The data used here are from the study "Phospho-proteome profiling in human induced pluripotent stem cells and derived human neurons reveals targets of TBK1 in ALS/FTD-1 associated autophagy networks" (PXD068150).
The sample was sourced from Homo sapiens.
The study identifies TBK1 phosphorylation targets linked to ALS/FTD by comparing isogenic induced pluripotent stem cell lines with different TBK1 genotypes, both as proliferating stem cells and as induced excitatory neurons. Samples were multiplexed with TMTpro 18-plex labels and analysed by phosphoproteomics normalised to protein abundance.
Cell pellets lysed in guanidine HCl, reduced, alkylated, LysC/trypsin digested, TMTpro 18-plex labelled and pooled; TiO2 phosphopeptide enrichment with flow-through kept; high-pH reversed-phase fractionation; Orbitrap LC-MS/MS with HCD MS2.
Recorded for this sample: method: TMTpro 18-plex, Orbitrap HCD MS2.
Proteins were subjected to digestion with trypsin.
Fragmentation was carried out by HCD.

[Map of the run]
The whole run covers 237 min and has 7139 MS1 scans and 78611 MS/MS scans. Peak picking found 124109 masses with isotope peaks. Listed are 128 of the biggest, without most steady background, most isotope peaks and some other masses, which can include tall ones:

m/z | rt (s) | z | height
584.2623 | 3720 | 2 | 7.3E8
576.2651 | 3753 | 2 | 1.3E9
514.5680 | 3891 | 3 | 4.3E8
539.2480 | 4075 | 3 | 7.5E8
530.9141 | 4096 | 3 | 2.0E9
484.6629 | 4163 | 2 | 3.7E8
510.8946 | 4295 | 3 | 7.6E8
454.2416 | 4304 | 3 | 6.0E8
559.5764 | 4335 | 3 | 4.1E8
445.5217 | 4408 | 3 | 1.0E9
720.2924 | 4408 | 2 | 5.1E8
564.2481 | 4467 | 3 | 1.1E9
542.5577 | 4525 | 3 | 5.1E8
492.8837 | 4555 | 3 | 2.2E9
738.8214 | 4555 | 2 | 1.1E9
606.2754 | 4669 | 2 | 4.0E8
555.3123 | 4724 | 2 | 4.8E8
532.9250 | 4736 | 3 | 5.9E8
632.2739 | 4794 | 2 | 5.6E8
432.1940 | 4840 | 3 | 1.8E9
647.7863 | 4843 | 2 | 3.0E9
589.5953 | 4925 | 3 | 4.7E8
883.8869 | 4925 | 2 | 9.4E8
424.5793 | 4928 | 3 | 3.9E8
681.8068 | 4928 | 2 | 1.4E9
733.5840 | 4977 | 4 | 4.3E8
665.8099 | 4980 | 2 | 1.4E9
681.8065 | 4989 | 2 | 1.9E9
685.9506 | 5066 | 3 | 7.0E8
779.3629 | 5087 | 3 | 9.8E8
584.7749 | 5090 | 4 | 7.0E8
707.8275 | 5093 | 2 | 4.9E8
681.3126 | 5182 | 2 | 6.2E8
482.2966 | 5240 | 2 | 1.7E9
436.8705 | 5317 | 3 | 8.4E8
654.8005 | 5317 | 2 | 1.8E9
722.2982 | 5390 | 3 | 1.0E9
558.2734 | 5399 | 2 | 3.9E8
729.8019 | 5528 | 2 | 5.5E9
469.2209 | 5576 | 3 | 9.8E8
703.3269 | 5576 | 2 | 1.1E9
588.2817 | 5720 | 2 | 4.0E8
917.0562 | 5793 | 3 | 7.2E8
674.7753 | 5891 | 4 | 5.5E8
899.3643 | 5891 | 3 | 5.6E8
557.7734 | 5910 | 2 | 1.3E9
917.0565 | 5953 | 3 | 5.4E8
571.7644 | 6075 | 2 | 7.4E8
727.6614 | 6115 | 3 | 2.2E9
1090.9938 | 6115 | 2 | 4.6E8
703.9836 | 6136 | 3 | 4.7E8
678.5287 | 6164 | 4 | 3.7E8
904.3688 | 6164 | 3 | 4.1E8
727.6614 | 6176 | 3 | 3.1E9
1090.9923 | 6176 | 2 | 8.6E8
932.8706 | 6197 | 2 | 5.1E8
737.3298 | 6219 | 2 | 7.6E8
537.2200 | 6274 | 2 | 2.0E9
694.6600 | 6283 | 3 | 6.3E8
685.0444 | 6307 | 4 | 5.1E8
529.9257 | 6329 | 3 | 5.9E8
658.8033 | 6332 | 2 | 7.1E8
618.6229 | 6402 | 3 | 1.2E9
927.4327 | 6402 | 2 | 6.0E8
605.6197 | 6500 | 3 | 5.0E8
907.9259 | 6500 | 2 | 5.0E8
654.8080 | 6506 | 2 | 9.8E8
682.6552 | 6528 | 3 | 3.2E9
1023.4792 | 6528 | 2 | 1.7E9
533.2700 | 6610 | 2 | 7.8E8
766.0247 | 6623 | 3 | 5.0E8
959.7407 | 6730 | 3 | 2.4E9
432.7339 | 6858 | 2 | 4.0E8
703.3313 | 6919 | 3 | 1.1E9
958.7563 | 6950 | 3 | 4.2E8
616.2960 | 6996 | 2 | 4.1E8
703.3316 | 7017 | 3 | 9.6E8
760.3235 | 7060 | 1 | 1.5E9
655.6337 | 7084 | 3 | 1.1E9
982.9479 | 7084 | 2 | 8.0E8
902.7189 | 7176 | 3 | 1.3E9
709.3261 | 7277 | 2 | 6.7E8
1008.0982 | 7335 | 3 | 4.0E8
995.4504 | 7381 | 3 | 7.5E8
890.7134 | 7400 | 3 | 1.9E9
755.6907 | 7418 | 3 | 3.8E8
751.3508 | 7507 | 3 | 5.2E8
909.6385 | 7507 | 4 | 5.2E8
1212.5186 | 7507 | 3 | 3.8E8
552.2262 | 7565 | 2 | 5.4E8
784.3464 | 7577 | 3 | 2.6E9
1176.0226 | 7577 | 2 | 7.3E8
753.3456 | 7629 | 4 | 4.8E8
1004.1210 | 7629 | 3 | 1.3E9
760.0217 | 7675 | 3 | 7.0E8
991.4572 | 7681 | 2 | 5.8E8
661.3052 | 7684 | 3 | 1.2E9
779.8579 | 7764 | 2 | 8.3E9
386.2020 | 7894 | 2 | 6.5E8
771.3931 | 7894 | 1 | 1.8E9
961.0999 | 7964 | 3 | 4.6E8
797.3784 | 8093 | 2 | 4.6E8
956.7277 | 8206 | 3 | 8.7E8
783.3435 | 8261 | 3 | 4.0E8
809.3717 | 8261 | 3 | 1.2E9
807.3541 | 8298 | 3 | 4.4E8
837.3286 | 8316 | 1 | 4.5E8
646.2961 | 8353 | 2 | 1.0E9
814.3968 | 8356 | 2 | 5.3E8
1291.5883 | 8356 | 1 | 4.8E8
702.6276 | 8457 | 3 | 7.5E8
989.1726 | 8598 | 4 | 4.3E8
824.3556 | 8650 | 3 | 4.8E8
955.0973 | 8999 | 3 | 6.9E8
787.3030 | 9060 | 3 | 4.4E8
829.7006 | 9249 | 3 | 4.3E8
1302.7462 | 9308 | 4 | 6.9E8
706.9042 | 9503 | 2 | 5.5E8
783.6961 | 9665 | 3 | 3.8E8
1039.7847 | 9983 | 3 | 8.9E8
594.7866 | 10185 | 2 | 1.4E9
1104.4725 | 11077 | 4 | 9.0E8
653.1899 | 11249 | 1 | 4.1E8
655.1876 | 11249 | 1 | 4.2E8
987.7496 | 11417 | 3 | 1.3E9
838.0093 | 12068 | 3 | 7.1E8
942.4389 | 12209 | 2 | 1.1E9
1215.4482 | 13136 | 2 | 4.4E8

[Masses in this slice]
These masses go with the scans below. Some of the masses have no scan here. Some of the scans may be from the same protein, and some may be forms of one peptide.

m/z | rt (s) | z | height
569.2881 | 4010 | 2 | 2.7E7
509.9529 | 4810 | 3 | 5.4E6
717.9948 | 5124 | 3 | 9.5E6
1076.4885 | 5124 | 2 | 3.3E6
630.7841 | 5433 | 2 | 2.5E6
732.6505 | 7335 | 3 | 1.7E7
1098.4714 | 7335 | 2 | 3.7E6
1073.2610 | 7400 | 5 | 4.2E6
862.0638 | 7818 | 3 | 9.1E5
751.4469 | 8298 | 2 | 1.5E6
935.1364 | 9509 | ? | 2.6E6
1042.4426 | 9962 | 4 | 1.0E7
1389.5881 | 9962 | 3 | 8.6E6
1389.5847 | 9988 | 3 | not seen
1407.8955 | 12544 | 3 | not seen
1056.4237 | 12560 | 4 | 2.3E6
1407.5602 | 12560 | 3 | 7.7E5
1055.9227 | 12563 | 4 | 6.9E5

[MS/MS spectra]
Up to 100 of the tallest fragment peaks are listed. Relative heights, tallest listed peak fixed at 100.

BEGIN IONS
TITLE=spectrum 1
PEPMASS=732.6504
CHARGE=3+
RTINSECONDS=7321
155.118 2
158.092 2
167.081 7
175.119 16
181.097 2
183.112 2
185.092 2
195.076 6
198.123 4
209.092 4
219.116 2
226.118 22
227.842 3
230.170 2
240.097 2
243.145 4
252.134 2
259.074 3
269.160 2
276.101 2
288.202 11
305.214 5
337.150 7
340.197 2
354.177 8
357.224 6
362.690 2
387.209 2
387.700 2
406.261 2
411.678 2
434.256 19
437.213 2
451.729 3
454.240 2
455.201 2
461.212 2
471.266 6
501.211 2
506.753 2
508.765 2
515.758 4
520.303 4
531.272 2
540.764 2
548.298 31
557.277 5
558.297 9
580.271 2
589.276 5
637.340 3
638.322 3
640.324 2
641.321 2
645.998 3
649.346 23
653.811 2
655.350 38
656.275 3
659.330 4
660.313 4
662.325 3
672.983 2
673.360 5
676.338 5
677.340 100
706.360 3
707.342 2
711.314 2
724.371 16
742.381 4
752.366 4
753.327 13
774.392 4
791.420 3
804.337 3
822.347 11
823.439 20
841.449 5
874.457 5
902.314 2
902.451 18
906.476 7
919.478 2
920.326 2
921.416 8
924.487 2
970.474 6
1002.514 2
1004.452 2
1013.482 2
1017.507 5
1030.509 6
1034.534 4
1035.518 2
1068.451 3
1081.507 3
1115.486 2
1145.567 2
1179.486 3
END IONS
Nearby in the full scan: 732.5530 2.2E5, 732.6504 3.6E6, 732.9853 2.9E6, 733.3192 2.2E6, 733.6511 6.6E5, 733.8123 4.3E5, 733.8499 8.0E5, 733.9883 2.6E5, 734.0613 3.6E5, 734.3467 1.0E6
Putative peptide: [TMTpro]-ENEPQQM[Oxidation]VS[Phospho]PSNS[Phospho]LR (99%)
Source protein: Zinc finger protein 106 (ZNF106, Q9H2Y7)
Assigned peaks: y1-NH3 (158.092); internal PS-H2O (167.081); y1 (175.119); internal PS (185.092); internal PQ-CO (198.123); internal PQ (226.118); internal QM[Oxidation] (276.101); y2 (288.202); whole tag (305.214); internal PQQ (354.177); y3-H3PO4 (357.224); a1 (406.261); y7-H3PO4++ (411.678); b1 (434.256); y3 (455.201); y8-H3PO4++ (461.212); y4-H3PO4 (471.266); internal PQQM[Oxidation] (501.211); a2 (520.303); b2-NH3 (531.272); b2 (548.298); y5-H3PO4 (558.297); a3 (649.346); y6-H3PO4 (655.350); y5 (656.275); b3-H2O (659.330); b3-NH3 (660.313); b3 (677.340); y12-H3PO4++ (711.314); y6 (753.327); b4 (774.392); y7-H3PO4 (822.347); a5 (874.457); y7-H2O (902.314); b5 (902.451); y7 (920.326); y8-H3PO4 (921.416); a6 (1002.514); b6-NH3 (1013.482); b6 (1030.509); y9-H3PO4 (1068.451)

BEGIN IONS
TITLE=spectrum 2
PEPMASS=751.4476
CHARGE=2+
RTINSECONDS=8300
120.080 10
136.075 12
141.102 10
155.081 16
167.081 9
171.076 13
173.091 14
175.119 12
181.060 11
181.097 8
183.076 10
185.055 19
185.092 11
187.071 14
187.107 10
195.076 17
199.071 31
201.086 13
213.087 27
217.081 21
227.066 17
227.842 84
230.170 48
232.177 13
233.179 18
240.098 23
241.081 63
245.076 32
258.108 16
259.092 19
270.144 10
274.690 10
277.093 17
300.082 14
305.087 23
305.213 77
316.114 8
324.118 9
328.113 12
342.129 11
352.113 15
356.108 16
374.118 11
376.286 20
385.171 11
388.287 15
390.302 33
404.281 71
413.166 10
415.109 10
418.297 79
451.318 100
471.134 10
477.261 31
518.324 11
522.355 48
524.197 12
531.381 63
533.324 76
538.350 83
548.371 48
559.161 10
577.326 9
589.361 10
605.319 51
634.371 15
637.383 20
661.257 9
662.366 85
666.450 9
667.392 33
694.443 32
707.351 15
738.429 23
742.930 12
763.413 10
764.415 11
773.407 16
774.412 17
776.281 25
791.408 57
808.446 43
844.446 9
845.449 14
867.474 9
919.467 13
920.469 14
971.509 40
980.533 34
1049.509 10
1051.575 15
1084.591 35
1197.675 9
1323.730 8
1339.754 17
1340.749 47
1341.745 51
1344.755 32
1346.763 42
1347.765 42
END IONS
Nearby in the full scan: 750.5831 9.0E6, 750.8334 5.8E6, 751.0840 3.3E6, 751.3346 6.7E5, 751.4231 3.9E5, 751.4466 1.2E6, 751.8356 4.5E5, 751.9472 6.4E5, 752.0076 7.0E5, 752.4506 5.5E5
Putative peptide: [TMTpro]-LLYGNDAK[TMTpro] (99%)
Source protein: Large ribosomal subunit protein mL37 (MRPL37, Q9BZE1)
Assigned peaks: imm(Y) (136.075); whole tag (305.213); a1 (390.302); b1 (418.297); y1 (451.318); y2 (522.355); b2 (531.381); y3 (637.383); a3 (666.450); b3 (694.443); prec-NH3++ (742.930); y5 (808.446); y6 (971.509); b6 (980.533); b7 (1051.575); y7 (1084.591)

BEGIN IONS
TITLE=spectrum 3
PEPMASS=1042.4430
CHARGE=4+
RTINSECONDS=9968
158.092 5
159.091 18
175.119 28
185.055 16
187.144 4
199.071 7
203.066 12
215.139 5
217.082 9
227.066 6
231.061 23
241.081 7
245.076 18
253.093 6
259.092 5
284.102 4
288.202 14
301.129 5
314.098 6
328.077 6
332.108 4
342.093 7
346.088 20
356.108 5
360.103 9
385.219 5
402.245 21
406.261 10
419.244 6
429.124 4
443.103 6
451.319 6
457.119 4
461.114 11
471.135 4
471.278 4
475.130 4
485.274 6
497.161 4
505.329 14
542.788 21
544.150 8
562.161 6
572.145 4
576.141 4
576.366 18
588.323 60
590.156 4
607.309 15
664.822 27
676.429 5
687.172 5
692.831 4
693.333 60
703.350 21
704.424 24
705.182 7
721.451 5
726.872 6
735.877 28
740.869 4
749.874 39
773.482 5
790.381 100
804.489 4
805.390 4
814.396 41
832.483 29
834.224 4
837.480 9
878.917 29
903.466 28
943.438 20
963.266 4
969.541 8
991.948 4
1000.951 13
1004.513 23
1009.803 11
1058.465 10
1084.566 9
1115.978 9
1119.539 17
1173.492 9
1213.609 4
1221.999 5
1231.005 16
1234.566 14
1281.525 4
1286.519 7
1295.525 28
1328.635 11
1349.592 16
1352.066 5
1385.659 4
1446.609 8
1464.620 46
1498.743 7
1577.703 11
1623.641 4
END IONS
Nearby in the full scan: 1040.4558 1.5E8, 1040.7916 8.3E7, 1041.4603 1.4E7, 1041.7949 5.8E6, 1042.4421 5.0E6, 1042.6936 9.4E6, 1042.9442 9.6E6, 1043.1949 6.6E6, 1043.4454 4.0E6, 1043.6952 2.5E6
Putative peptide: [TMTpro]-TVAQQHDEDGIEEEDDDDDEIDDDDTISDWNLR (99%)
Source protein: Transportin-1 (TNPO1, Q92973)
Assigned peaks: y1-NH3 (158.092); imm(W) (159.091); y1 (175.119); internal SD-H2O (185.055); internal TI-CO (187.144); internal DT-H2O (199.071); internal SD (203.066); internal TI (215.139); internal DT (217.082); internal DE-H2O (227.066); internal DD (231.061); internal EE-H2O (241.081); internal DE (245.076); internal HD (253.093); internal EE (259.092); y2 (288.202); internal WN (301.129); internal DDT-H2O (314.098); internal DDT (332.108); internal DED-H2O (342.093); internal DDD (346.088); internal DED (360.103); y3-NH3 (385.219); y3 (402.245); b1 (406.261); internal DDDD (461.114); internal EDDD (475.130); b6++ (485.274); internal HDED (497.161); b2 (505.329); b7++ (542.788); b3 (576.366); y4 (588.323); b8++ (607.309); b9++ (664.822); a4 (676.429); b10++ (693.333); y5 (703.350); b4 (704.424); b11-H2O++ (740.869); b11++ (749.874); y6 (790.381); a5 (804.489); b12-H2O++ (805.390); b12++ (814.396); b5 (832.483); b13++ (878.917); y7 (903.466); b14++ (943.438); b6 (969.541); b15-H2O++ (991.948); b15++ (1000.951); y8 (1004.513); b16++ (1058.465); b7 (1084.566); b17++ (1115.978); y9 (1119.539); b18++ (1173.492); b8 (1213.609); b19-H2O++ (1221.999); b19++ (1231.005); y10 (1234.566); b20-H2O++ (1286.519); b20++ (1295.525); b9 (1328.635); y11 (1349.592); b21++ (1352.066); b10 (1385.659); y12-H2O (1446.609); y12 (1464.620); b11 (1498.743); y13 (1577.703); b26-H2O++ (1623.641)

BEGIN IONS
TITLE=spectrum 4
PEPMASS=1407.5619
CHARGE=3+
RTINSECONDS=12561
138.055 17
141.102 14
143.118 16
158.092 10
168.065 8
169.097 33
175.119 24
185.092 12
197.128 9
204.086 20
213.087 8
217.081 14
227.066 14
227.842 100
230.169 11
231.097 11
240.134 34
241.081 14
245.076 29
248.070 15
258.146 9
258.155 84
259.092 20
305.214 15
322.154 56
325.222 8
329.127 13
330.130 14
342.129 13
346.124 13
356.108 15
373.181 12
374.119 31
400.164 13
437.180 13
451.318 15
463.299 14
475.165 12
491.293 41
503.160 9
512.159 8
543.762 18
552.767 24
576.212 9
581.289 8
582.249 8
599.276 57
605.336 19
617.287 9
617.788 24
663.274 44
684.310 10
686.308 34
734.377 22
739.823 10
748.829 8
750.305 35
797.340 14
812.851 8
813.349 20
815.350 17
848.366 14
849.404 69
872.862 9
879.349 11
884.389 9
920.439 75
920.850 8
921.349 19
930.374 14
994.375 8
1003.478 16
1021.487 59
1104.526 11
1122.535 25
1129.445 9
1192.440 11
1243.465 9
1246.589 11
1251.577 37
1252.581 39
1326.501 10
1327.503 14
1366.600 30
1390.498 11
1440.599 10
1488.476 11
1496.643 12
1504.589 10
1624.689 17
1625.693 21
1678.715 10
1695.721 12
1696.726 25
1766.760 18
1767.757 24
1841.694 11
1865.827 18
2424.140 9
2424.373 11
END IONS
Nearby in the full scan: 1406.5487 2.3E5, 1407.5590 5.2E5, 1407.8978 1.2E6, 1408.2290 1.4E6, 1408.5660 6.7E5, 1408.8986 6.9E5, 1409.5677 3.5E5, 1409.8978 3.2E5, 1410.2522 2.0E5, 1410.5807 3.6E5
Putative peptide: [TMTpro]-WNEDATTEDEEAAVGLSC[Carbamidomethyl]PAALT[Phospho]DS[Phospho]EDESPEDM[Oxidation]R (95%)
Source protein: Calcium-binding and coiled-coil domain-containing protein 1 (CALCOCO1, Q9P1Z2)
Assigned peaks: y1-NH3 (158.092); y1 (175.119); internal PAA (240.134); internal GLS (258.146); y2-CH4SO (258.155); whole tag (305.214); y2 (322.154); internal C[Carbamidomethyl]PA (329.127); internal EEA (330.130); internal PED (342.129); internal TED (346.124); internal EDE-H2O (356.108); y3-CH4SO (373.181); internal EDE (374.119); internal C[Carbamidomethyl]PAA (400.164); y3 (437.180); a1 (463.299); internal TEDE (475.165); b1 (491.293); internal EDEE (503.160); y5-CH4SO (599.276); b2 (605.336); y5 (663.274); y6-CH4SO (686.308); b3 (734.377); y6 (750.305); y7-CH4SO (815.350); b4 (849.404); y7 (879.349); b5 (920.439); y16-H3PO4++ (920.850); y8-CH4SO (930.374); y8 (994.375); b6-H2O (1003.478); b6 (1021.487); b7-H2O (1104.526); b7 (1122.535); y10-H3PO4 (1192.440); b8 (1251.577); b8 isotope (1252.581); b9 (1366.600); y12-H3PO4 (1488.476); b11 (1624.689); b11 isotope (1625.693); b12 (1695.721); b13 (1766.760); b13 isotope (1767.757); b14 (1865.827)

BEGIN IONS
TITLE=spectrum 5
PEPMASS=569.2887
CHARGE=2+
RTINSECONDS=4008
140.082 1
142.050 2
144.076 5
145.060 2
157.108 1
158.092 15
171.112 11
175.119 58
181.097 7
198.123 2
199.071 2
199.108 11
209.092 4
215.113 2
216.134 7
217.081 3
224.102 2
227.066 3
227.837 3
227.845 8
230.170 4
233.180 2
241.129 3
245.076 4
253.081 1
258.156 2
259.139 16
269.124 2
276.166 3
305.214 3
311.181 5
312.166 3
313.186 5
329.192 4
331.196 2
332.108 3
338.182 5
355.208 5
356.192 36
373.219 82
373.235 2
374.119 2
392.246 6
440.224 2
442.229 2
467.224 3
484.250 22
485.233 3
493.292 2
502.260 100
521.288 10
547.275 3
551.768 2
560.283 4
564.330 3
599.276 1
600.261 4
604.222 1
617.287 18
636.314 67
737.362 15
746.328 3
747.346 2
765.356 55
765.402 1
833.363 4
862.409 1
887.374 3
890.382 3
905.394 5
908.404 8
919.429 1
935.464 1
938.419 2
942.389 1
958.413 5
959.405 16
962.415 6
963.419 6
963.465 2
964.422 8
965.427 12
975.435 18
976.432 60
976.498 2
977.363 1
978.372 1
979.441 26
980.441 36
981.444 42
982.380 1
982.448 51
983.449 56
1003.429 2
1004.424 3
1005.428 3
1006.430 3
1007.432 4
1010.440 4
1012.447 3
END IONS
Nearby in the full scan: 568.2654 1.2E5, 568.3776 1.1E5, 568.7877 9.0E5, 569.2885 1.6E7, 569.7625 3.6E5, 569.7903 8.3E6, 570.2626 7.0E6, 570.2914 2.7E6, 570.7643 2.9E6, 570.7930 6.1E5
Putative peptide: [TMTpro]-SEDEPTR (99%)
Source protein: Transportin-1 (TNPO1, Q92973) (or a close relative)
Assigned peaks: y1-H2O (157.108); y1-NH3 (158.092); internal PT-CO (171.112); y1 (175.119); internal PT-H2O (181.097); internal PT (199.108); internal ED-CO (217.081); internal ED-H2O (227.066); internal ED (245.076); y2-H2O (258.156); y2-NH3 (259.139); y2 (276.166); whole tag (305.214); y3-H2O (355.208); y3-NH3 (356.192); y3 (373.219); internal EDE (374.119); b1 (392.246); y4-H2O (484.250); y4-NH3 (485.233); a2 (493.292); y4 (502.260); b2 (521.288); prec-H2O++ (560.283); y5-H2O (599.276); y5-NH3 (600.261); y5 (617.287); b3 (636.314); a4 (737.362); y6 (746.328); b4-H2O (747.346); b4 (765.356); b5 (862.409); a6 (935.464); b6 (963.465)

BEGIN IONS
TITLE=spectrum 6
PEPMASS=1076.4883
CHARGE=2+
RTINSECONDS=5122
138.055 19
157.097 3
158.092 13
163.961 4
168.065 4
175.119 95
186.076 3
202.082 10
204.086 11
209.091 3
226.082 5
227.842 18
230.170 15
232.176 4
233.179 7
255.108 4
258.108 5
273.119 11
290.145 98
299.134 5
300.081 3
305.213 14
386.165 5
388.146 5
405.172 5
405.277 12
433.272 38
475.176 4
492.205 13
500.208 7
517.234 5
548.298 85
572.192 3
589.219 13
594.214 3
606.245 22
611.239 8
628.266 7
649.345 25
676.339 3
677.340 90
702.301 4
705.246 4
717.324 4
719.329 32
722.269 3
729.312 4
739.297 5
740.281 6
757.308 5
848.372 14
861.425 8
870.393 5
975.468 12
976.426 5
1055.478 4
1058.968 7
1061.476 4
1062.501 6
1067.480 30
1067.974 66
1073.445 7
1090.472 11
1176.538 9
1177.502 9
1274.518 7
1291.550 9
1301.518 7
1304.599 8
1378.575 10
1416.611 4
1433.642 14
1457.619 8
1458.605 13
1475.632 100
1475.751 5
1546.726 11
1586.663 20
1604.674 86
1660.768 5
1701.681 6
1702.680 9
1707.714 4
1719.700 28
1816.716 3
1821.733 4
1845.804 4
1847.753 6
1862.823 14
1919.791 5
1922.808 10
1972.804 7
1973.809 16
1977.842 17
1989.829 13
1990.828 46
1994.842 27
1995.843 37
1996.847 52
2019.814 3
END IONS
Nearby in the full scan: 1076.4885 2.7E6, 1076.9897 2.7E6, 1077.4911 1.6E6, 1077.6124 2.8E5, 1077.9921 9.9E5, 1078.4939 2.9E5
Putative peptide: [TMTpro]-QDEPSNSNQEINSDDR (99%)
Source protein: Zinc finger protein 106 (ZNF106, Q9H2Y7)
Assigned peaks: y1-NH3 (158.092); y1 (175.119); internal SN (202.082); internal QE (258.108); y2-NH3 (273.119); y2 (290.145); internal PSN (299.134); whole tag (305.213); internal PSNS (386.165); y3-NH3 (388.146); y3 (405.172); a1 (405.277); b1 (433.272); y4-NH3 (475.176); y4 (492.205); internal PSNSN (500.208); b2 (548.298); y5-NH3 (589.219); y5 (606.245); internal PSNSNQ (628.266); a3 (649.345); b3 (677.340); y6-NH3 (702.301); y6 (719.329); y13-H2O++ (729.312); y7 (848.372); b5 (861.425); b6 (975.468); y8 (976.426); b7 (1062.501); prec-H2O++ (1067.480); prec-NH3++ (1067.974); y9-NH3 (1073.445); y9 (1090.472); b8 (1176.538); y10 (1177.502); y11-NH3 (1274.518); y11 (1291.550); b9 (1304.599); y12 (1378.575); b10-NH3 (1416.611); b10 (1433.642); y13-H2O (1457.619); y13-NH3 (1458.605); y13 (1475.632); b11 (1546.726); y14-H2O (1586.663); y14 (1604.674); b12 (1660.768); y15-H2O (1701.681); y15-NH3 (1702.680); y15 (1719.700); b14-NH3 (1845.804); b14 (1862.823); b15 (1977.842)

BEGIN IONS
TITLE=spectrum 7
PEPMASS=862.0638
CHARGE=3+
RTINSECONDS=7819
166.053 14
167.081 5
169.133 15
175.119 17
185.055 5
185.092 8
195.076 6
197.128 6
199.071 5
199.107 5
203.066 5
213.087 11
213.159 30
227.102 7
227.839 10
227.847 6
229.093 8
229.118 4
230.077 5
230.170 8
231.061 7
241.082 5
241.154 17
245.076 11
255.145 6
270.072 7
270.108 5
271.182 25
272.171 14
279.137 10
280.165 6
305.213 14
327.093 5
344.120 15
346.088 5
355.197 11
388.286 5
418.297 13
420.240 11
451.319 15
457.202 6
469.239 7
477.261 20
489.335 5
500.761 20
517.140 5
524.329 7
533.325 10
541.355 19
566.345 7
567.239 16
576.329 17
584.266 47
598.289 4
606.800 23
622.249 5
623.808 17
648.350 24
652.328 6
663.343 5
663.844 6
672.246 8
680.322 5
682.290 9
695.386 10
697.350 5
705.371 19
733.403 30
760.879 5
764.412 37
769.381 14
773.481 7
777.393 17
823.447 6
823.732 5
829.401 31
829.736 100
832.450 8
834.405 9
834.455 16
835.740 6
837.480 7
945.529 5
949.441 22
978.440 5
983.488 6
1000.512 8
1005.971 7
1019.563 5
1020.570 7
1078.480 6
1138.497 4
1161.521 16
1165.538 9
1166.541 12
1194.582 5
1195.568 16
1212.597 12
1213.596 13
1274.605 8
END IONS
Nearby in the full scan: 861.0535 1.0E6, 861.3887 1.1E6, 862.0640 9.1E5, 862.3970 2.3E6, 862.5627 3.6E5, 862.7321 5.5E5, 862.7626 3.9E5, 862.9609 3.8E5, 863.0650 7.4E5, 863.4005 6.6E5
Putative peptide: [TMTpro]-GDVEEDET[Phospho]IPDSEQDIRPR (99%)
Source protein: Transportin-1 (TNPO1, Q92973)
Assigned peaks: y1 (175.119); y2-NH3 (255.145); y4++ (271.182); y2 (272.171); whole tag (305.213); b2 (477.261); y8++ (500.761); y4-NH3 (524.329); y4 (541.355); b3 (576.329); y10-NH3++ (598.289); y10++ (606.800); y11++ (663.343); y11++ isotope (663.844); internal PDSEQD (672.246); b4 (705.371); y13-H3PO4++ (769.381); prec-H3PO4+++ (829.401); b6 (949.441); y8-NH3 (983.488); y8 (1000.512); b7 (1078.480); b8-H3PO4 (1161.521); y10-H2O (1194.582); y10-NH3 (1195.568); y10 (1212.597); y10 isotope (1213.596); b9-H3PO4 (1274.605)

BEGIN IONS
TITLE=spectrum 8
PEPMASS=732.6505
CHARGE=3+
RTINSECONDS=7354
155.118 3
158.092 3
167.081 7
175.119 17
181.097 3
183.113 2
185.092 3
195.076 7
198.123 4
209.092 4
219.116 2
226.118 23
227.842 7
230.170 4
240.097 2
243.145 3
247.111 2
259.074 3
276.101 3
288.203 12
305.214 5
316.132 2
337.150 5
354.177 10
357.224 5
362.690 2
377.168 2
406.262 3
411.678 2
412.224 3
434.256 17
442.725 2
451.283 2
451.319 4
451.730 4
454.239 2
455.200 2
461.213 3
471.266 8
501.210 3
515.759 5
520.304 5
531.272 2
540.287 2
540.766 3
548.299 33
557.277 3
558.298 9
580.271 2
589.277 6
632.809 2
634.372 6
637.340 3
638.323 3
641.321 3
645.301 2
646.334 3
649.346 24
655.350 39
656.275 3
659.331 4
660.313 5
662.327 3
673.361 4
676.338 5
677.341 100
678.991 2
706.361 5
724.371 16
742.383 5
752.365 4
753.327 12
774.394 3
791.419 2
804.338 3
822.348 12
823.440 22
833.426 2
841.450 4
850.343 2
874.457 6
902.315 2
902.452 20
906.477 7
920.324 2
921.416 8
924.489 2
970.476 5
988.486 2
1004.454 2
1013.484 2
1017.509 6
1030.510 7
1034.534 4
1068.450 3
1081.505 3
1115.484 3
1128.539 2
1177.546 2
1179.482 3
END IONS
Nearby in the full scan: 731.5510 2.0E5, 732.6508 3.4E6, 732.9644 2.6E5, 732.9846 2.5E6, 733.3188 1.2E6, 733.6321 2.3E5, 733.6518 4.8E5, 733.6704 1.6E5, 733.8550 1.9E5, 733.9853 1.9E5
The same precursor as scan 1. Recurring here: scan 1's b5, b6, y1, y2, y3, y5, y6 and y7.
Putative peptide: [TMTpro]-ENEPQQM[Oxidation]VS[Phospho]PSNS[Phospho]LR (99%)
Source protein: Zinc finger protein 106 (ZNF106, Q9H2Y7)
Assigned peaks: y1-NH3 (158.092); internal PS-H2O (167.081); y1 (175.119); internal PS (185.092); internal PQ-CO (198.123); internal M[Oxidation]V-CO (219.116); internal PQ (226.118); internal M[Oxidation]V (247.111); internal QM[Oxidation] (276.101); y2 (288.203); whole tag (305.214); internal PQQ (354.177); y3-H3PO4 (357.224); y6++ (377.168); a1 (406.262); y7-H3PO4++ (411.678); b1 (434.256); y3 (455.200); y8-H3PO4++ (461.213); y4-H3PO4 (471.266); internal PQQM[Oxidation] (501.210); a2 (520.304); b2-NH3 (531.272); b2 (548.299); y5-H3PO4 (558.298); a3 (649.346); y6-H3PO4 (655.350); y5 (656.275); b3-H2O (659.331); b3-NH3 (660.313); b3 (677.341); y6 (753.327); b4 (774.394); y7-H3PO4 (822.348); a5 (874.457); y7-H2O (902.315); b5 (902.452); y7 (920.324); y8-H3PO4 (921.416); b6-NH3 (1013.484); b6 (1030.510); y9-H3PO4 (1068.450); b7 (1177.546)

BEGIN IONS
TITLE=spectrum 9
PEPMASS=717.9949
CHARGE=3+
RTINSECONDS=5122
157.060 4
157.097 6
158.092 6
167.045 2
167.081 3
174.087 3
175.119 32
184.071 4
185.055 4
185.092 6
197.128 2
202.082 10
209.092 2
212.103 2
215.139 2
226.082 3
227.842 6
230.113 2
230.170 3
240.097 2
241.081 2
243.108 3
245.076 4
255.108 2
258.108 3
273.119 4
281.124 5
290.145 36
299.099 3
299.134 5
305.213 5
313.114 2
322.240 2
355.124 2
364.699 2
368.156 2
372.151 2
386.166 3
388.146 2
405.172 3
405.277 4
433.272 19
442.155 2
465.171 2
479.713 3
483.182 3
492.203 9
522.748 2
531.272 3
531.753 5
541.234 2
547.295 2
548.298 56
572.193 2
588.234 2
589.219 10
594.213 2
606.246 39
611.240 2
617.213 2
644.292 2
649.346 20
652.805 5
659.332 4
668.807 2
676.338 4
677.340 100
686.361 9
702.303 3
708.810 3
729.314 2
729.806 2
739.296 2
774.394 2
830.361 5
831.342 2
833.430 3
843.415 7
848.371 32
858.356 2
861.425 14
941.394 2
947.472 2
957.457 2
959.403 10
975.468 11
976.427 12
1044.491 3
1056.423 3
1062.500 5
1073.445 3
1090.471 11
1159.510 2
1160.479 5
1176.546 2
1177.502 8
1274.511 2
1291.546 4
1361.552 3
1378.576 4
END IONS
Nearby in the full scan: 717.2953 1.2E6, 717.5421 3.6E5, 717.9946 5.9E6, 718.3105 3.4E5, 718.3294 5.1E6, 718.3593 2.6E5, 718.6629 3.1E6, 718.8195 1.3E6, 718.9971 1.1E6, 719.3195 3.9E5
The same neutral mass as scan 6, at another charge and at about the same time. Recurring here: that scan's y4, y5, y7, y8, y9, y10, y11 and y12.
Putative peptide: [TMTpro]-QDEPSNSNQEINSDDR (99%)
Source protein: Zinc finger protein 106 (ZNF106, Q9H2Y7)
Assigned peaks: internal PS-CO (157.097); y1-NH3 (158.092); internal PS-H2O (167.081); internal SN-CO (174.087); y1 (175.119); internal SN-H2O (184.071); internal PS (185.092); internal SN (202.082); internal QE-CO (230.113); internal QE-H2O (240.097); internal NQ (243.108); internal DE (245.076); internal QE (258.108); y2-NH3 (273.119); internal PSN-H2O (281.124); y2 (290.145); internal PSN (299.134); whole tag (305.213); internal NQE (372.151); internal PSNS (386.166); y3-NH3 (388.146); y3 (405.172); a1 (405.277); b1 (433.272); y8-H2O++ (479.713); y4 (492.203); b2-NH3 (531.272); b2 (548.298); y5-H2O (588.234); y5-NH3 (589.219); y5 (606.246); a3 (649.346); b3-H2O (659.332); b3 (677.340); y6-NH3 (702.303); y13-H2O++ (729.314); y13-NH3++ (729.806); b4 (774.394); y7-H2O (830.361); y7-NH3 (831.342); a5 (833.430); b5-H2O (843.415); y7 (848.371); b5 (861.425); a6 (947.472); b6-H2O (957.457); y8-NH3 (959.403); b6 (975.468); y8 (976.427); b7-H2O (1044.491); b7 (1062.500); y9-NH3 (1073.445); y9 (1090.471); b8-NH3 (1159.510); y10-NH3 (1160.479); b8 (1176.546); y10 (1177.502); y11-NH3 (1274.511); y11 (1291.546); y12-NH3 (1361.552); y12 (1378.576)

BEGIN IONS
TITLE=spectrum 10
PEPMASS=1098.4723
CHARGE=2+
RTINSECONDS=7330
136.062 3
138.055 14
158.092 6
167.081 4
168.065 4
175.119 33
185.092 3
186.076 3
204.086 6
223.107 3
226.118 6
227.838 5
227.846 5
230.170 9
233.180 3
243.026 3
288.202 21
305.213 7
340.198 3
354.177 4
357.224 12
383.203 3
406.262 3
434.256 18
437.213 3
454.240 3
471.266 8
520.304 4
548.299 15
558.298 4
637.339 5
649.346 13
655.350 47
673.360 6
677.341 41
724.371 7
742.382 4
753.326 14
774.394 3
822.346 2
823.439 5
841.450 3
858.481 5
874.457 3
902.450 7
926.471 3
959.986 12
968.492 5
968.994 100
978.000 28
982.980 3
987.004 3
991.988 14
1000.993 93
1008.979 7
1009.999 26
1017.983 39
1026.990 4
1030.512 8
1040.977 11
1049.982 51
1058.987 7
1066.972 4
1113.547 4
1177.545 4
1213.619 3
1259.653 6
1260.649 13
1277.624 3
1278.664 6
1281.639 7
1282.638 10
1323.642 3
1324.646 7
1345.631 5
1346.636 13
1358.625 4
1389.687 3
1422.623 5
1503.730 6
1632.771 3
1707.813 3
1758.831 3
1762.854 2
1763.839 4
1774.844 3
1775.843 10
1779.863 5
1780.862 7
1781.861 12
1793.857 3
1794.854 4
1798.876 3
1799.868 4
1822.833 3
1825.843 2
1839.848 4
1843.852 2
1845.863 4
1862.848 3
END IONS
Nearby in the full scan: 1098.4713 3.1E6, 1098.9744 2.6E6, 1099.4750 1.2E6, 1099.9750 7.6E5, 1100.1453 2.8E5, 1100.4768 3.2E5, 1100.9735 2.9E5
Same neutral mass as scan 8, in a different charge state and at about the same time. Recurring here: that scan's b3, b4, b5, b6, b7, y1, y2 and y6.
Putative peptide: [TMTpro]-ENEPQQM[Oxidation]VS[Phospho]PSNS[Phospho]LR (99%)
Source protein: Zinc finger protein 106 (ZNF106, Q9H2Y7)
Assigned peaks: y1-NH3 (158.092); y1 (175.119); y2 (288.202); whole tag (305.213); internal PQQ (354.177); y3-H3PO4 (357.224); a1 (406.262); b1 (434.256); y4-H3PO4 (471.266); a2 (520.304); b2 (548.299); y5-H3PO4 (558.298); a3 (649.346); y6-H3PO4 (655.350); b3 (677.341); y6 (753.326); b4 (774.394); y7-H3PO4 (822.346); a5 (874.457); b5 (902.450); b6 (1030.512); b7-CH4SO (1113.547); b7 (1177.545); b9-H3PO4 (1345.631)

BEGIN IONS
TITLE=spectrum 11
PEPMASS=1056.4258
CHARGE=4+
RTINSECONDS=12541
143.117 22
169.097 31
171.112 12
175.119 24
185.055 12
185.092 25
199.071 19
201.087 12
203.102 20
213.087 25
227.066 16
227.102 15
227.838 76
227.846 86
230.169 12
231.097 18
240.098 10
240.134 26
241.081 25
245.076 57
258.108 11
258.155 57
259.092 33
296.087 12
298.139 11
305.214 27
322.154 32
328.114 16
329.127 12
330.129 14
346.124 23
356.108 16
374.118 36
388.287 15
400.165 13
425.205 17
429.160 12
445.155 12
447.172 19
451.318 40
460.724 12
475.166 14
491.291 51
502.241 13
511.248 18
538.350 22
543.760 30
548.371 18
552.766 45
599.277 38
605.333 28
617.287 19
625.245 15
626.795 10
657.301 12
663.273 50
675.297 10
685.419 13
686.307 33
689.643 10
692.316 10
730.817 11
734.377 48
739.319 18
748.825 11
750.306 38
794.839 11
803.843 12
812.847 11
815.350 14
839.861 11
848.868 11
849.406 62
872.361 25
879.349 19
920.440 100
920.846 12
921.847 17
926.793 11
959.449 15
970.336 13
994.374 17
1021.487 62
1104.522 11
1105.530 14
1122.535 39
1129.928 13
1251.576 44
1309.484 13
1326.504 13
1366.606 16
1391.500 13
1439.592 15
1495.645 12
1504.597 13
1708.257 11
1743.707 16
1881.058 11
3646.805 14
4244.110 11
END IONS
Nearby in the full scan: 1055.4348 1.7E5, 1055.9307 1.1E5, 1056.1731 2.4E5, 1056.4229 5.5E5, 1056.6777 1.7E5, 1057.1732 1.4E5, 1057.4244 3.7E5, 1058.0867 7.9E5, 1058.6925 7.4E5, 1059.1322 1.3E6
Putative peptide: [TMTpro]-WNEDATTEDEEAAVGLSC[Carbamidomethyl]PAALT[Phospho]DS[Phospho]EDESPEDM[Oxidation]R at M+2 (85%) / [TMTpro]-WNEDATTEDEEAAVGLS[Phospho]C[Carbamidomethyl]PAALTDS[Phospho]EDESPEDM[Oxidation]R at M+2 (5%) / [TMTpro]-WNEDATTEDEEAAVGLS[Phospho]C[Carbamidomethyl]PAALT[Phospho]DSEDESPEDM[Oxidation]R at M+2 (5%)
The fragments leave the site open.
Source protein: Calcium-binding and coiled-coil domain-containing protein 1 (CALCOCO1, Q9P1Z2)
Assigned peaks for the first candidate: y1 (175.119); internal PAA (240.134); y2-CH4SO (258.155); whole tag (305.214); y2 (322.154); internal TED-H2O (328.114); internal C[Carbamidomethyl]PA (329.127); internal EEA (330.129); internal TED (346.124); internal EDE-H2O (356.108); internal EDE (374.118); internal C[Carbamidomethyl]PAA (400.165); internal DESP (429.160); internal DEEA (445.155); internal TTED (447.172); internal TEDE (475.166); b1 (491.291); y5-CH4SO (599.277); b2 (605.333); y5 (663.273); y6-CH4SO (686.307); b3 (734.377); y6 (750.306); y7-CH4SO (815.350); b4 (849.406); y7 (879.349); b5 (920.440); y16-H3PO4++ (920.846); y8 (994.374); b6 (1021.487); b7-H2O (1104.522); b7-H2O isotope (1105.530); b7 (1122.535); b8 (1251.576); b9 (1366.606); b10 (1495.645)

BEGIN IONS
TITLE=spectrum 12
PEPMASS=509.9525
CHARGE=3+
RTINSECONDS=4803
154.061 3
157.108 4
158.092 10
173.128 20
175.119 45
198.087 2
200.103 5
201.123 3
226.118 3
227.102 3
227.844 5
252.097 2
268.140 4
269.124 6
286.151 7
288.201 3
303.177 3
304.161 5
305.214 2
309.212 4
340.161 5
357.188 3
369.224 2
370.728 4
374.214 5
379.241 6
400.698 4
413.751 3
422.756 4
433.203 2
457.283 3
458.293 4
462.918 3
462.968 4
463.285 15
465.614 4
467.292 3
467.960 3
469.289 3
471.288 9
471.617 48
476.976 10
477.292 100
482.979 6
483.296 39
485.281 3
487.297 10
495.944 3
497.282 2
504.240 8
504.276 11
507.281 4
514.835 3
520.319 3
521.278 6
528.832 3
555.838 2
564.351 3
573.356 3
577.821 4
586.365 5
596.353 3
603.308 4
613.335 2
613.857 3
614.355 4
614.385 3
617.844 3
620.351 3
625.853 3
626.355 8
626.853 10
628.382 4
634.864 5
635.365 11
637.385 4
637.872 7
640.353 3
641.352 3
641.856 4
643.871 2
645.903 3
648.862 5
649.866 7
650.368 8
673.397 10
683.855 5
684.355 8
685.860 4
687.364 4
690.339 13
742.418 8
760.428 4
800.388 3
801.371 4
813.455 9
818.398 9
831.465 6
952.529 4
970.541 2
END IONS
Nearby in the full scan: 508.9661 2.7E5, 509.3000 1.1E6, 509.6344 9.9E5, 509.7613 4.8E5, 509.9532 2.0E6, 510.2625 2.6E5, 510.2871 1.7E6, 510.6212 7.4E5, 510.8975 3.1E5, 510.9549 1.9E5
Putative peptide: [TMTpro]-RRAS[Phospho]SVLAQR (98%)
Source protein: Etoposide-induced protein 2.4 homolog (EI24, O14681)
Assigned peaks: y1-H2O (157.108); y1-NH3 (158.092); y1 (175.119); y2-NH3 (286.151); y2 (303.177); whole tag (305.214); b2++ (309.212); y3-NH3 (357.188); y3 (374.214); b4-H3PO4++ (379.241); b5-H3PO4++ (422.756); y4-H2O (469.289); prec-H3PO4+++ (477.292); y9-H3PO4++ (485.281); y4 (487.297); prec-NH3+++ (504.276); b6++ (521.278); b7-H3PO4++ (528.832); b8-H3PO4++ (564.351); b7++ (577.821); y5 (586.365); b8++ (613.335); b9-H3PO4++ (628.382); y6 (673.397); y7-H3PO4 (742.418); y8-H3PO4 (813.455)

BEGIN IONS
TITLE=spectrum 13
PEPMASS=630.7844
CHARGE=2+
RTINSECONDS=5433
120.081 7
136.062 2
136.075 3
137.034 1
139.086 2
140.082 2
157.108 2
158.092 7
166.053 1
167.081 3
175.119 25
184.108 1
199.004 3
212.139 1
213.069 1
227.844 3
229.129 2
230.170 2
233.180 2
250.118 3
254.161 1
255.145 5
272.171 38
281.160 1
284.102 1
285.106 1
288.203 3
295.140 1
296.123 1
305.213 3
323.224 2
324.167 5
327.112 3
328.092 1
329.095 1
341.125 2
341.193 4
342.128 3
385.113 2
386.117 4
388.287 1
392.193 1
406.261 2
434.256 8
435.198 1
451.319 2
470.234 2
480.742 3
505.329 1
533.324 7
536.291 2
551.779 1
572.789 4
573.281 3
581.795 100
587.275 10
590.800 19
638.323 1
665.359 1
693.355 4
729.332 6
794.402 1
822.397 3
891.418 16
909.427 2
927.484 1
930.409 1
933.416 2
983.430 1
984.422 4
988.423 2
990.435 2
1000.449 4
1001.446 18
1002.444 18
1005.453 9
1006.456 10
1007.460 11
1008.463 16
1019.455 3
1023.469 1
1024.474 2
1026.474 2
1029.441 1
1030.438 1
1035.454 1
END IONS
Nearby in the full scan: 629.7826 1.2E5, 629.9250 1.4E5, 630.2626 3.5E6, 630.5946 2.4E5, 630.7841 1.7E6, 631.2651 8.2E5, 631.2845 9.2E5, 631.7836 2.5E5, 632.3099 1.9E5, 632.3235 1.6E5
Putative peptide: [TMTpro]-EVC[Carbamidomethyl]ES[Phospho]PR (99%)
Source protein: Synaptotagmin-11 (SYT11, Q9BT88)
Assigned peaks: y1-H2O (157.108); y1-NH3 (158.092); y1 (175.119); y2-H2O (254.161); y2-NH3 (255.145); y2 (272.171); whole tag (305.213); y3-H3PO4 (341.193); a1 (406.261); b1 (434.256); y4-H3PO4 (470.234); a2 (505.329); b2 (533.324); prec-H3PO4++ (581.795); a3 (665.359); b3 (693.355); y6-H3PO4 (729.332); a4 (794.402); b4 (822.397); b5-H3PO4 (891.418)

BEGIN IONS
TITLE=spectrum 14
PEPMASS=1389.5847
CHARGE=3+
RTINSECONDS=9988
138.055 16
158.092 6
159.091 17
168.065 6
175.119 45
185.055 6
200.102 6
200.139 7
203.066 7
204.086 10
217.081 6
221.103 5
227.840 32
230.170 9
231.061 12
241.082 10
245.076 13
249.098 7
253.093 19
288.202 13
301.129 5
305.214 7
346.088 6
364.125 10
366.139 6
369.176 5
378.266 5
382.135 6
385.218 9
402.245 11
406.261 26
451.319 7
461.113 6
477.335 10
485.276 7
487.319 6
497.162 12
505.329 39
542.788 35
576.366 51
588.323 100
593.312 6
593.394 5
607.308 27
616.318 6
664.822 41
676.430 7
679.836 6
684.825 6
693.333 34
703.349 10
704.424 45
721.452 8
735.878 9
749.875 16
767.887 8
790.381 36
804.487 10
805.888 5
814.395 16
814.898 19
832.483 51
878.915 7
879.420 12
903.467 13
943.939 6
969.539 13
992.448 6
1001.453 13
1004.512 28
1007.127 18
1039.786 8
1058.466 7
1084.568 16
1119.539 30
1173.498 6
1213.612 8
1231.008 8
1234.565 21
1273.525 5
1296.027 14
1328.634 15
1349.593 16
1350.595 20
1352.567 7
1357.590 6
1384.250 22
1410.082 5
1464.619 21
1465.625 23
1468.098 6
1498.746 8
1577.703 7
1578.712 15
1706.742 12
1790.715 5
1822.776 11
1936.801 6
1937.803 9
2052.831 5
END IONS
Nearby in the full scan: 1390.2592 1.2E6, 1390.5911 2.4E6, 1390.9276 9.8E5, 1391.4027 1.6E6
The same neutral mass as scan 3, in a different charge state and at about the same time. The peaks in common include that scan's y6, y7, y8, y9, y10, y11, y12 and y13.
Putative peptide: [TMTpro]-TVAQQHDEDGIEEEDDDDDEIDDDDTISDWNLR (99%)
Source protein: Transportin-1 (TNPO1, Q92973)
Assigned peaks: y1-NH3 (158.092); imm(W) (159.091); y1 (175.119); internal SD-H2O (185.055); internal AQ (200.102); internal SD (203.066); internal DT (217.081); internal DD (231.061); internal DE (245.076); internal HD (253.093); y2 (288.202); internal WN (301.129); whole tag (305.214); internal DDD (346.088); internal HDE-H2O (364.125); a1 (378.266); internal HDE (382.135); y3-NH3 (385.218); y3 (402.245); b1 (406.261); internal DDDD (461.113); a2 (477.335); b6++ (485.276); b2-H2O (487.319); internal HDED (497.162); b2 (505.329); b7++ (542.788); b3 (576.366); y4 (588.323); b8++ (607.308); b9++ (664.822); a4 (676.430); b10-NH3++ (684.825); b10++ (693.333); y5 (703.349); b4 (704.424); b11++ (749.875); y6 (790.381); a5 (804.487); b12-NH3++ (805.888); b12++ (814.395); b12++ isotope (814.898); b5 (832.483); b13++ (878.915); b13++ isotope (879.420); y7 (903.467); b6 (969.539); y8 (1004.512); b16++ (1058.466); b7 (1084.568); y9 (1119.539); b18++ (1173.498); b8 (1213.612); b19++ (1231.008); y10 (1234.565); b9 (1328.634); y11 (1349.593); y11 isotope (1350.595); y12 (1464.619); y12 isotope (1465.625); b11 (1498.746); y13 (1577.703); y14 (1706.742); y16 (1936.801); y16 isotope (1937.803)

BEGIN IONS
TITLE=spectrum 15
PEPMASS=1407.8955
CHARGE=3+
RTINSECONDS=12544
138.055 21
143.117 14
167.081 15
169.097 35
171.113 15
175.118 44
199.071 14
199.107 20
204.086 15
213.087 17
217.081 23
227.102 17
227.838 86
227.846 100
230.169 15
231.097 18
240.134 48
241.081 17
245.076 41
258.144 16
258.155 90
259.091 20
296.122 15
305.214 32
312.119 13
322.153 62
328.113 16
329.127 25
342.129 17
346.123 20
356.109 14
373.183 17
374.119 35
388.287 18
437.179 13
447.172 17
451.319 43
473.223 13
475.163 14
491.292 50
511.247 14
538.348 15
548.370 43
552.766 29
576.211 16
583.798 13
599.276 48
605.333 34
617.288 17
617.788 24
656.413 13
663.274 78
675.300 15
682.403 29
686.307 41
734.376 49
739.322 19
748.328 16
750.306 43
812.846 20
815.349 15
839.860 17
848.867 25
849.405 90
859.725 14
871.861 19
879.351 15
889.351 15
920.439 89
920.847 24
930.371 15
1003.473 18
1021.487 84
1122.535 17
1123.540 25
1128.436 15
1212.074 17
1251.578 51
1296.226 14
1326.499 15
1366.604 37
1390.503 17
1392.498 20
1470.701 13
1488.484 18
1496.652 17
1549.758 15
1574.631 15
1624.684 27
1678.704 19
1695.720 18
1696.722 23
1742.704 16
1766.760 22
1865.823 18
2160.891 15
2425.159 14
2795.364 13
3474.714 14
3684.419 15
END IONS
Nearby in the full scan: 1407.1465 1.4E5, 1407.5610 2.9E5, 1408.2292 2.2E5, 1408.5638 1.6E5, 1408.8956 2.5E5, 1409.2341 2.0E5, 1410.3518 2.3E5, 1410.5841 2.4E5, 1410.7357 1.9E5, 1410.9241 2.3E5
Putative peptide: [TMTpro]-WNEDATTEDEEAAVGLSC[Carbamidomethyl]PAALT[Phospho]DS[Phospho]EDESPEDM[Oxidation]R at M+1 (95%)
Source protein: Calcium-binding and coiled-coil domain-containing protein 1 (CALCOCO1, Q9P1Z2)
Assigned peaks: y1 (175.118); internal PAA (240.134); internal GLS (258.144); y2-CH4SO (258.155); whole tag (305.214); y2 (322.153); internal TED-H2O (328.113); internal C[Carbamidomethyl]PA (329.127); internal PED (342.129); internal TED (346.123); internal EDE-H2O (356.109); y3-CH4SO (373.183); internal EDE (374.119); y3 (437.179); internal TTED (447.172); internal TEDE (475.163); b1 (491.292); y5-CH4SO (599.276); b2 (605.333); y5 (663.274); y6-CH4SO (686.307); b3 (734.376); y6 (750.306); y7-CH4SO (815.349); b4 (849.405); y7 (879.351); b5 (920.439); y16-H3PO4++ (920.847); y8-CH4SO (930.371); b6-H2O (1003.473); b6 (1021.487); b7 (1122.535); b7 isotope (1123.540); b8 (1251.578); b9 (1366.604); y12-H3PO4 (1488.484); b11 (1624.684); b12-NH3 (1678.704); b12 (1695.720); b12 isotope (1696.722); b13 (1766.760); b14 (1865.823)

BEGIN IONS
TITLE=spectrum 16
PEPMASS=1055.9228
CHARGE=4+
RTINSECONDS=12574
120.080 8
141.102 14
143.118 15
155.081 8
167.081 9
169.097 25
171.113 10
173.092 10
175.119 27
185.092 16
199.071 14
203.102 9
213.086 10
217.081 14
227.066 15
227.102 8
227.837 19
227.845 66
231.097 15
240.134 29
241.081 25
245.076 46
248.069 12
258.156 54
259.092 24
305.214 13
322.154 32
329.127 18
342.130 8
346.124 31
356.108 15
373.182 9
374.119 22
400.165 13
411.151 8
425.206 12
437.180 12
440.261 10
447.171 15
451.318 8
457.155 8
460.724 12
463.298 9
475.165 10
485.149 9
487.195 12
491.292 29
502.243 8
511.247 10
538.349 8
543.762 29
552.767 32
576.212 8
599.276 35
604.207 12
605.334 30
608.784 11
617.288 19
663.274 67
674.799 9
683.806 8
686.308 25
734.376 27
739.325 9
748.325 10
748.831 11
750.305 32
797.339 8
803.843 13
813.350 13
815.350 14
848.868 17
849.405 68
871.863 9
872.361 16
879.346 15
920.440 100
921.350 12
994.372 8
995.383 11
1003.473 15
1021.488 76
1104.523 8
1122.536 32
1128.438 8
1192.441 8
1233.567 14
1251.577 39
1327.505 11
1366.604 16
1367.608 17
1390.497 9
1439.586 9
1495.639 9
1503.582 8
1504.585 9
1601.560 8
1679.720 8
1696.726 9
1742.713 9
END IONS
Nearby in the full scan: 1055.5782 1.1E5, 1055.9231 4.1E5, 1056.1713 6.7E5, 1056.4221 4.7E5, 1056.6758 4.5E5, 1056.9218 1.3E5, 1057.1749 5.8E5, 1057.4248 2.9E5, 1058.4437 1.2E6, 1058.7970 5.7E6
The same neutral mass as scan 4, in a different charge state and at about the same time. Recurring here: scan 4's b9, y1, y2, y3, y5, y6, y7 and y8.
Putative peptide: [TMTpro]-WNEDATTEDEEAAVGLSC[Carbamidomethyl]PAALT[Phospho]DS[Phospho]EDESPEDM[Oxidation]R (90%) / [TMTpro]-WNEDATTEDEEAAVGLS[Phospho]C[Carbamidomethyl]PAALTDS[Phospho]EDESPEDM[Oxidation]R (10%)
The fragments leave the site open.
Source protein: Calcium-binding and coiled-coil domain-containing protein 1 (CALCOCO1, Q9P1Z2)
Assigned peaks for the first candidate: y1 (175.119); internal PAA (240.134); y2-CH4SO (258.156); whole tag (305.214); y2 (322.154); internal C[Carbamidomethyl]PA (329.127); internal PED (342.130); internal TED (346.124); internal EDE-H2O (356.108); y3-CH4SO (373.182); internal EDE (374.119); internal C[Carbamidomethyl]PAA (400.165); y3 (437.180); internal TTED (447.171); a1 (463.298); internal TEDE (475.165); b1 (491.292); y5-CH4SO (599.276); b2 (605.334); y5 (663.274); y6-CH4SO (686.308); b3 (734.376); y6 (750.305); y7-CH4SO (815.350); b4 (849.405); y7 (879.346); b5 (920.440); y8 (994.372); b6-H2O (1003.473); b6 (1021.488); b7-H2O (1104.523); b7 (1122.536); y10-H3PO4 (1192.441); b8-H2O (1233.567); b8 (1251.577); b9 (1366.604); b9 isotope (1367.608); b10 (1495.639); y13-H3PO4 (1601.560)

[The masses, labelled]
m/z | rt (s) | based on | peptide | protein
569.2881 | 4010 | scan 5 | [TMTpro]-SEDEPTR | TNPO1 (or a close relative)
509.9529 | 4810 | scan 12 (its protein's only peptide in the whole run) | [TMTpro]-RRAS[Phospho]SVLAQR | EI24 (rests on one peptide)
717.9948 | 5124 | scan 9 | [TMTpro]-QDEPSNSNQEINSDDR | ZNF106
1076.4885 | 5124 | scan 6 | [TMTpro]-QDEPSNSNQEINSDDR | ZNF106
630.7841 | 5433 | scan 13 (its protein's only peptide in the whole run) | [TMTpro]-EVC[Carbamidomethyl]ES[Phospho]PR | SYT11 (rests on one peptide)
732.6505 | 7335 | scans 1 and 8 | [TMTpro]-ENEPQQM[Oxidation]VS[Phospho]PSNS[Phospho]LR | ZNF106
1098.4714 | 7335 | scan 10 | [TMTpro]-ENEPQQM[Oxidation]VS[Phospho]PSNS[Phospho]LR | ZNF106
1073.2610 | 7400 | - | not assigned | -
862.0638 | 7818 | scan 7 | [TMTpro]-GDVEEDET[Phospho]IPDSEQDIRPR | TNPO1
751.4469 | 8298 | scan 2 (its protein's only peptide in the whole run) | [TMTpro]-LLYGNDAK[TMTpro] | MRPL37 (rests on one peptide)
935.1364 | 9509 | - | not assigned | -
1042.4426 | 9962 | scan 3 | [TMTpro]-TVAQQHDEDGIEEEDDDDDEIDDDDTISDWNLR | TNPO1
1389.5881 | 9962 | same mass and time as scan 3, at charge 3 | [TMTpro]-TVAQQHDEDGIEEEDDDDDEIDDDDTISDWNLR | TNPO1
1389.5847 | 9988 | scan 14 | [TMTpro]-TVAQQHDEDGIEEEDDDDDEIDDDDTISDWNLR | TNPO1
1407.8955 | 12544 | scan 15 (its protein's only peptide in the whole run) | [TMTpro]-WNEDATTEDEEAAVGLSC[Carbamidomethyl]PAALT[Phospho]DS[Phospho]EDESPEDM[Oxidation]R at M+1 | CALCOCO1 (rests on one peptide)
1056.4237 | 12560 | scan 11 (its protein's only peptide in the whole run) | [TMTpro]-WNEDATTEDEEAAVGLSC[Carbamidomethyl]PAALT[Phospho]DS[Phospho]EDESPEDM[Oxidation]R at M+2 (site uncertain) | CALCOCO1 (rests on one peptide)
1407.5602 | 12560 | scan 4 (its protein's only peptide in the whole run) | [TMTpro]-WNEDATTEDEEAAVGLSC[Carbamidomethyl]PAALT[Phospho]DS[Phospho]EDESPEDM[Oxidation]R | CALCOCO1 (rests on one peptide)
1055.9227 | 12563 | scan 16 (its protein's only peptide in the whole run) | [TMTpro]-WNEDATTEDEEAAVGLSC[Carbamidomethyl]PAALT[Phospho]DS[Phospho]EDESPEDM[Oxidation]R (site uncertain) | CALCOCO1 (rests on one peptide)

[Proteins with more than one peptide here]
- Scans 1, 6, 8, 9 and 10: 2 peptides of Zinc finger protein 106 (ZNF106, Q9H2Y7). These scans cover residues 84-99 and 885-899 of its 1883 residues.
- Scans 3, 5, 7 and 14: 3 peptides of Transportin-1 (TNPO1, Q92973). These scans cover residues 67-73, 328-346 and 352-384 of its 898 residues. 1 of the peptides could also come from a close relative.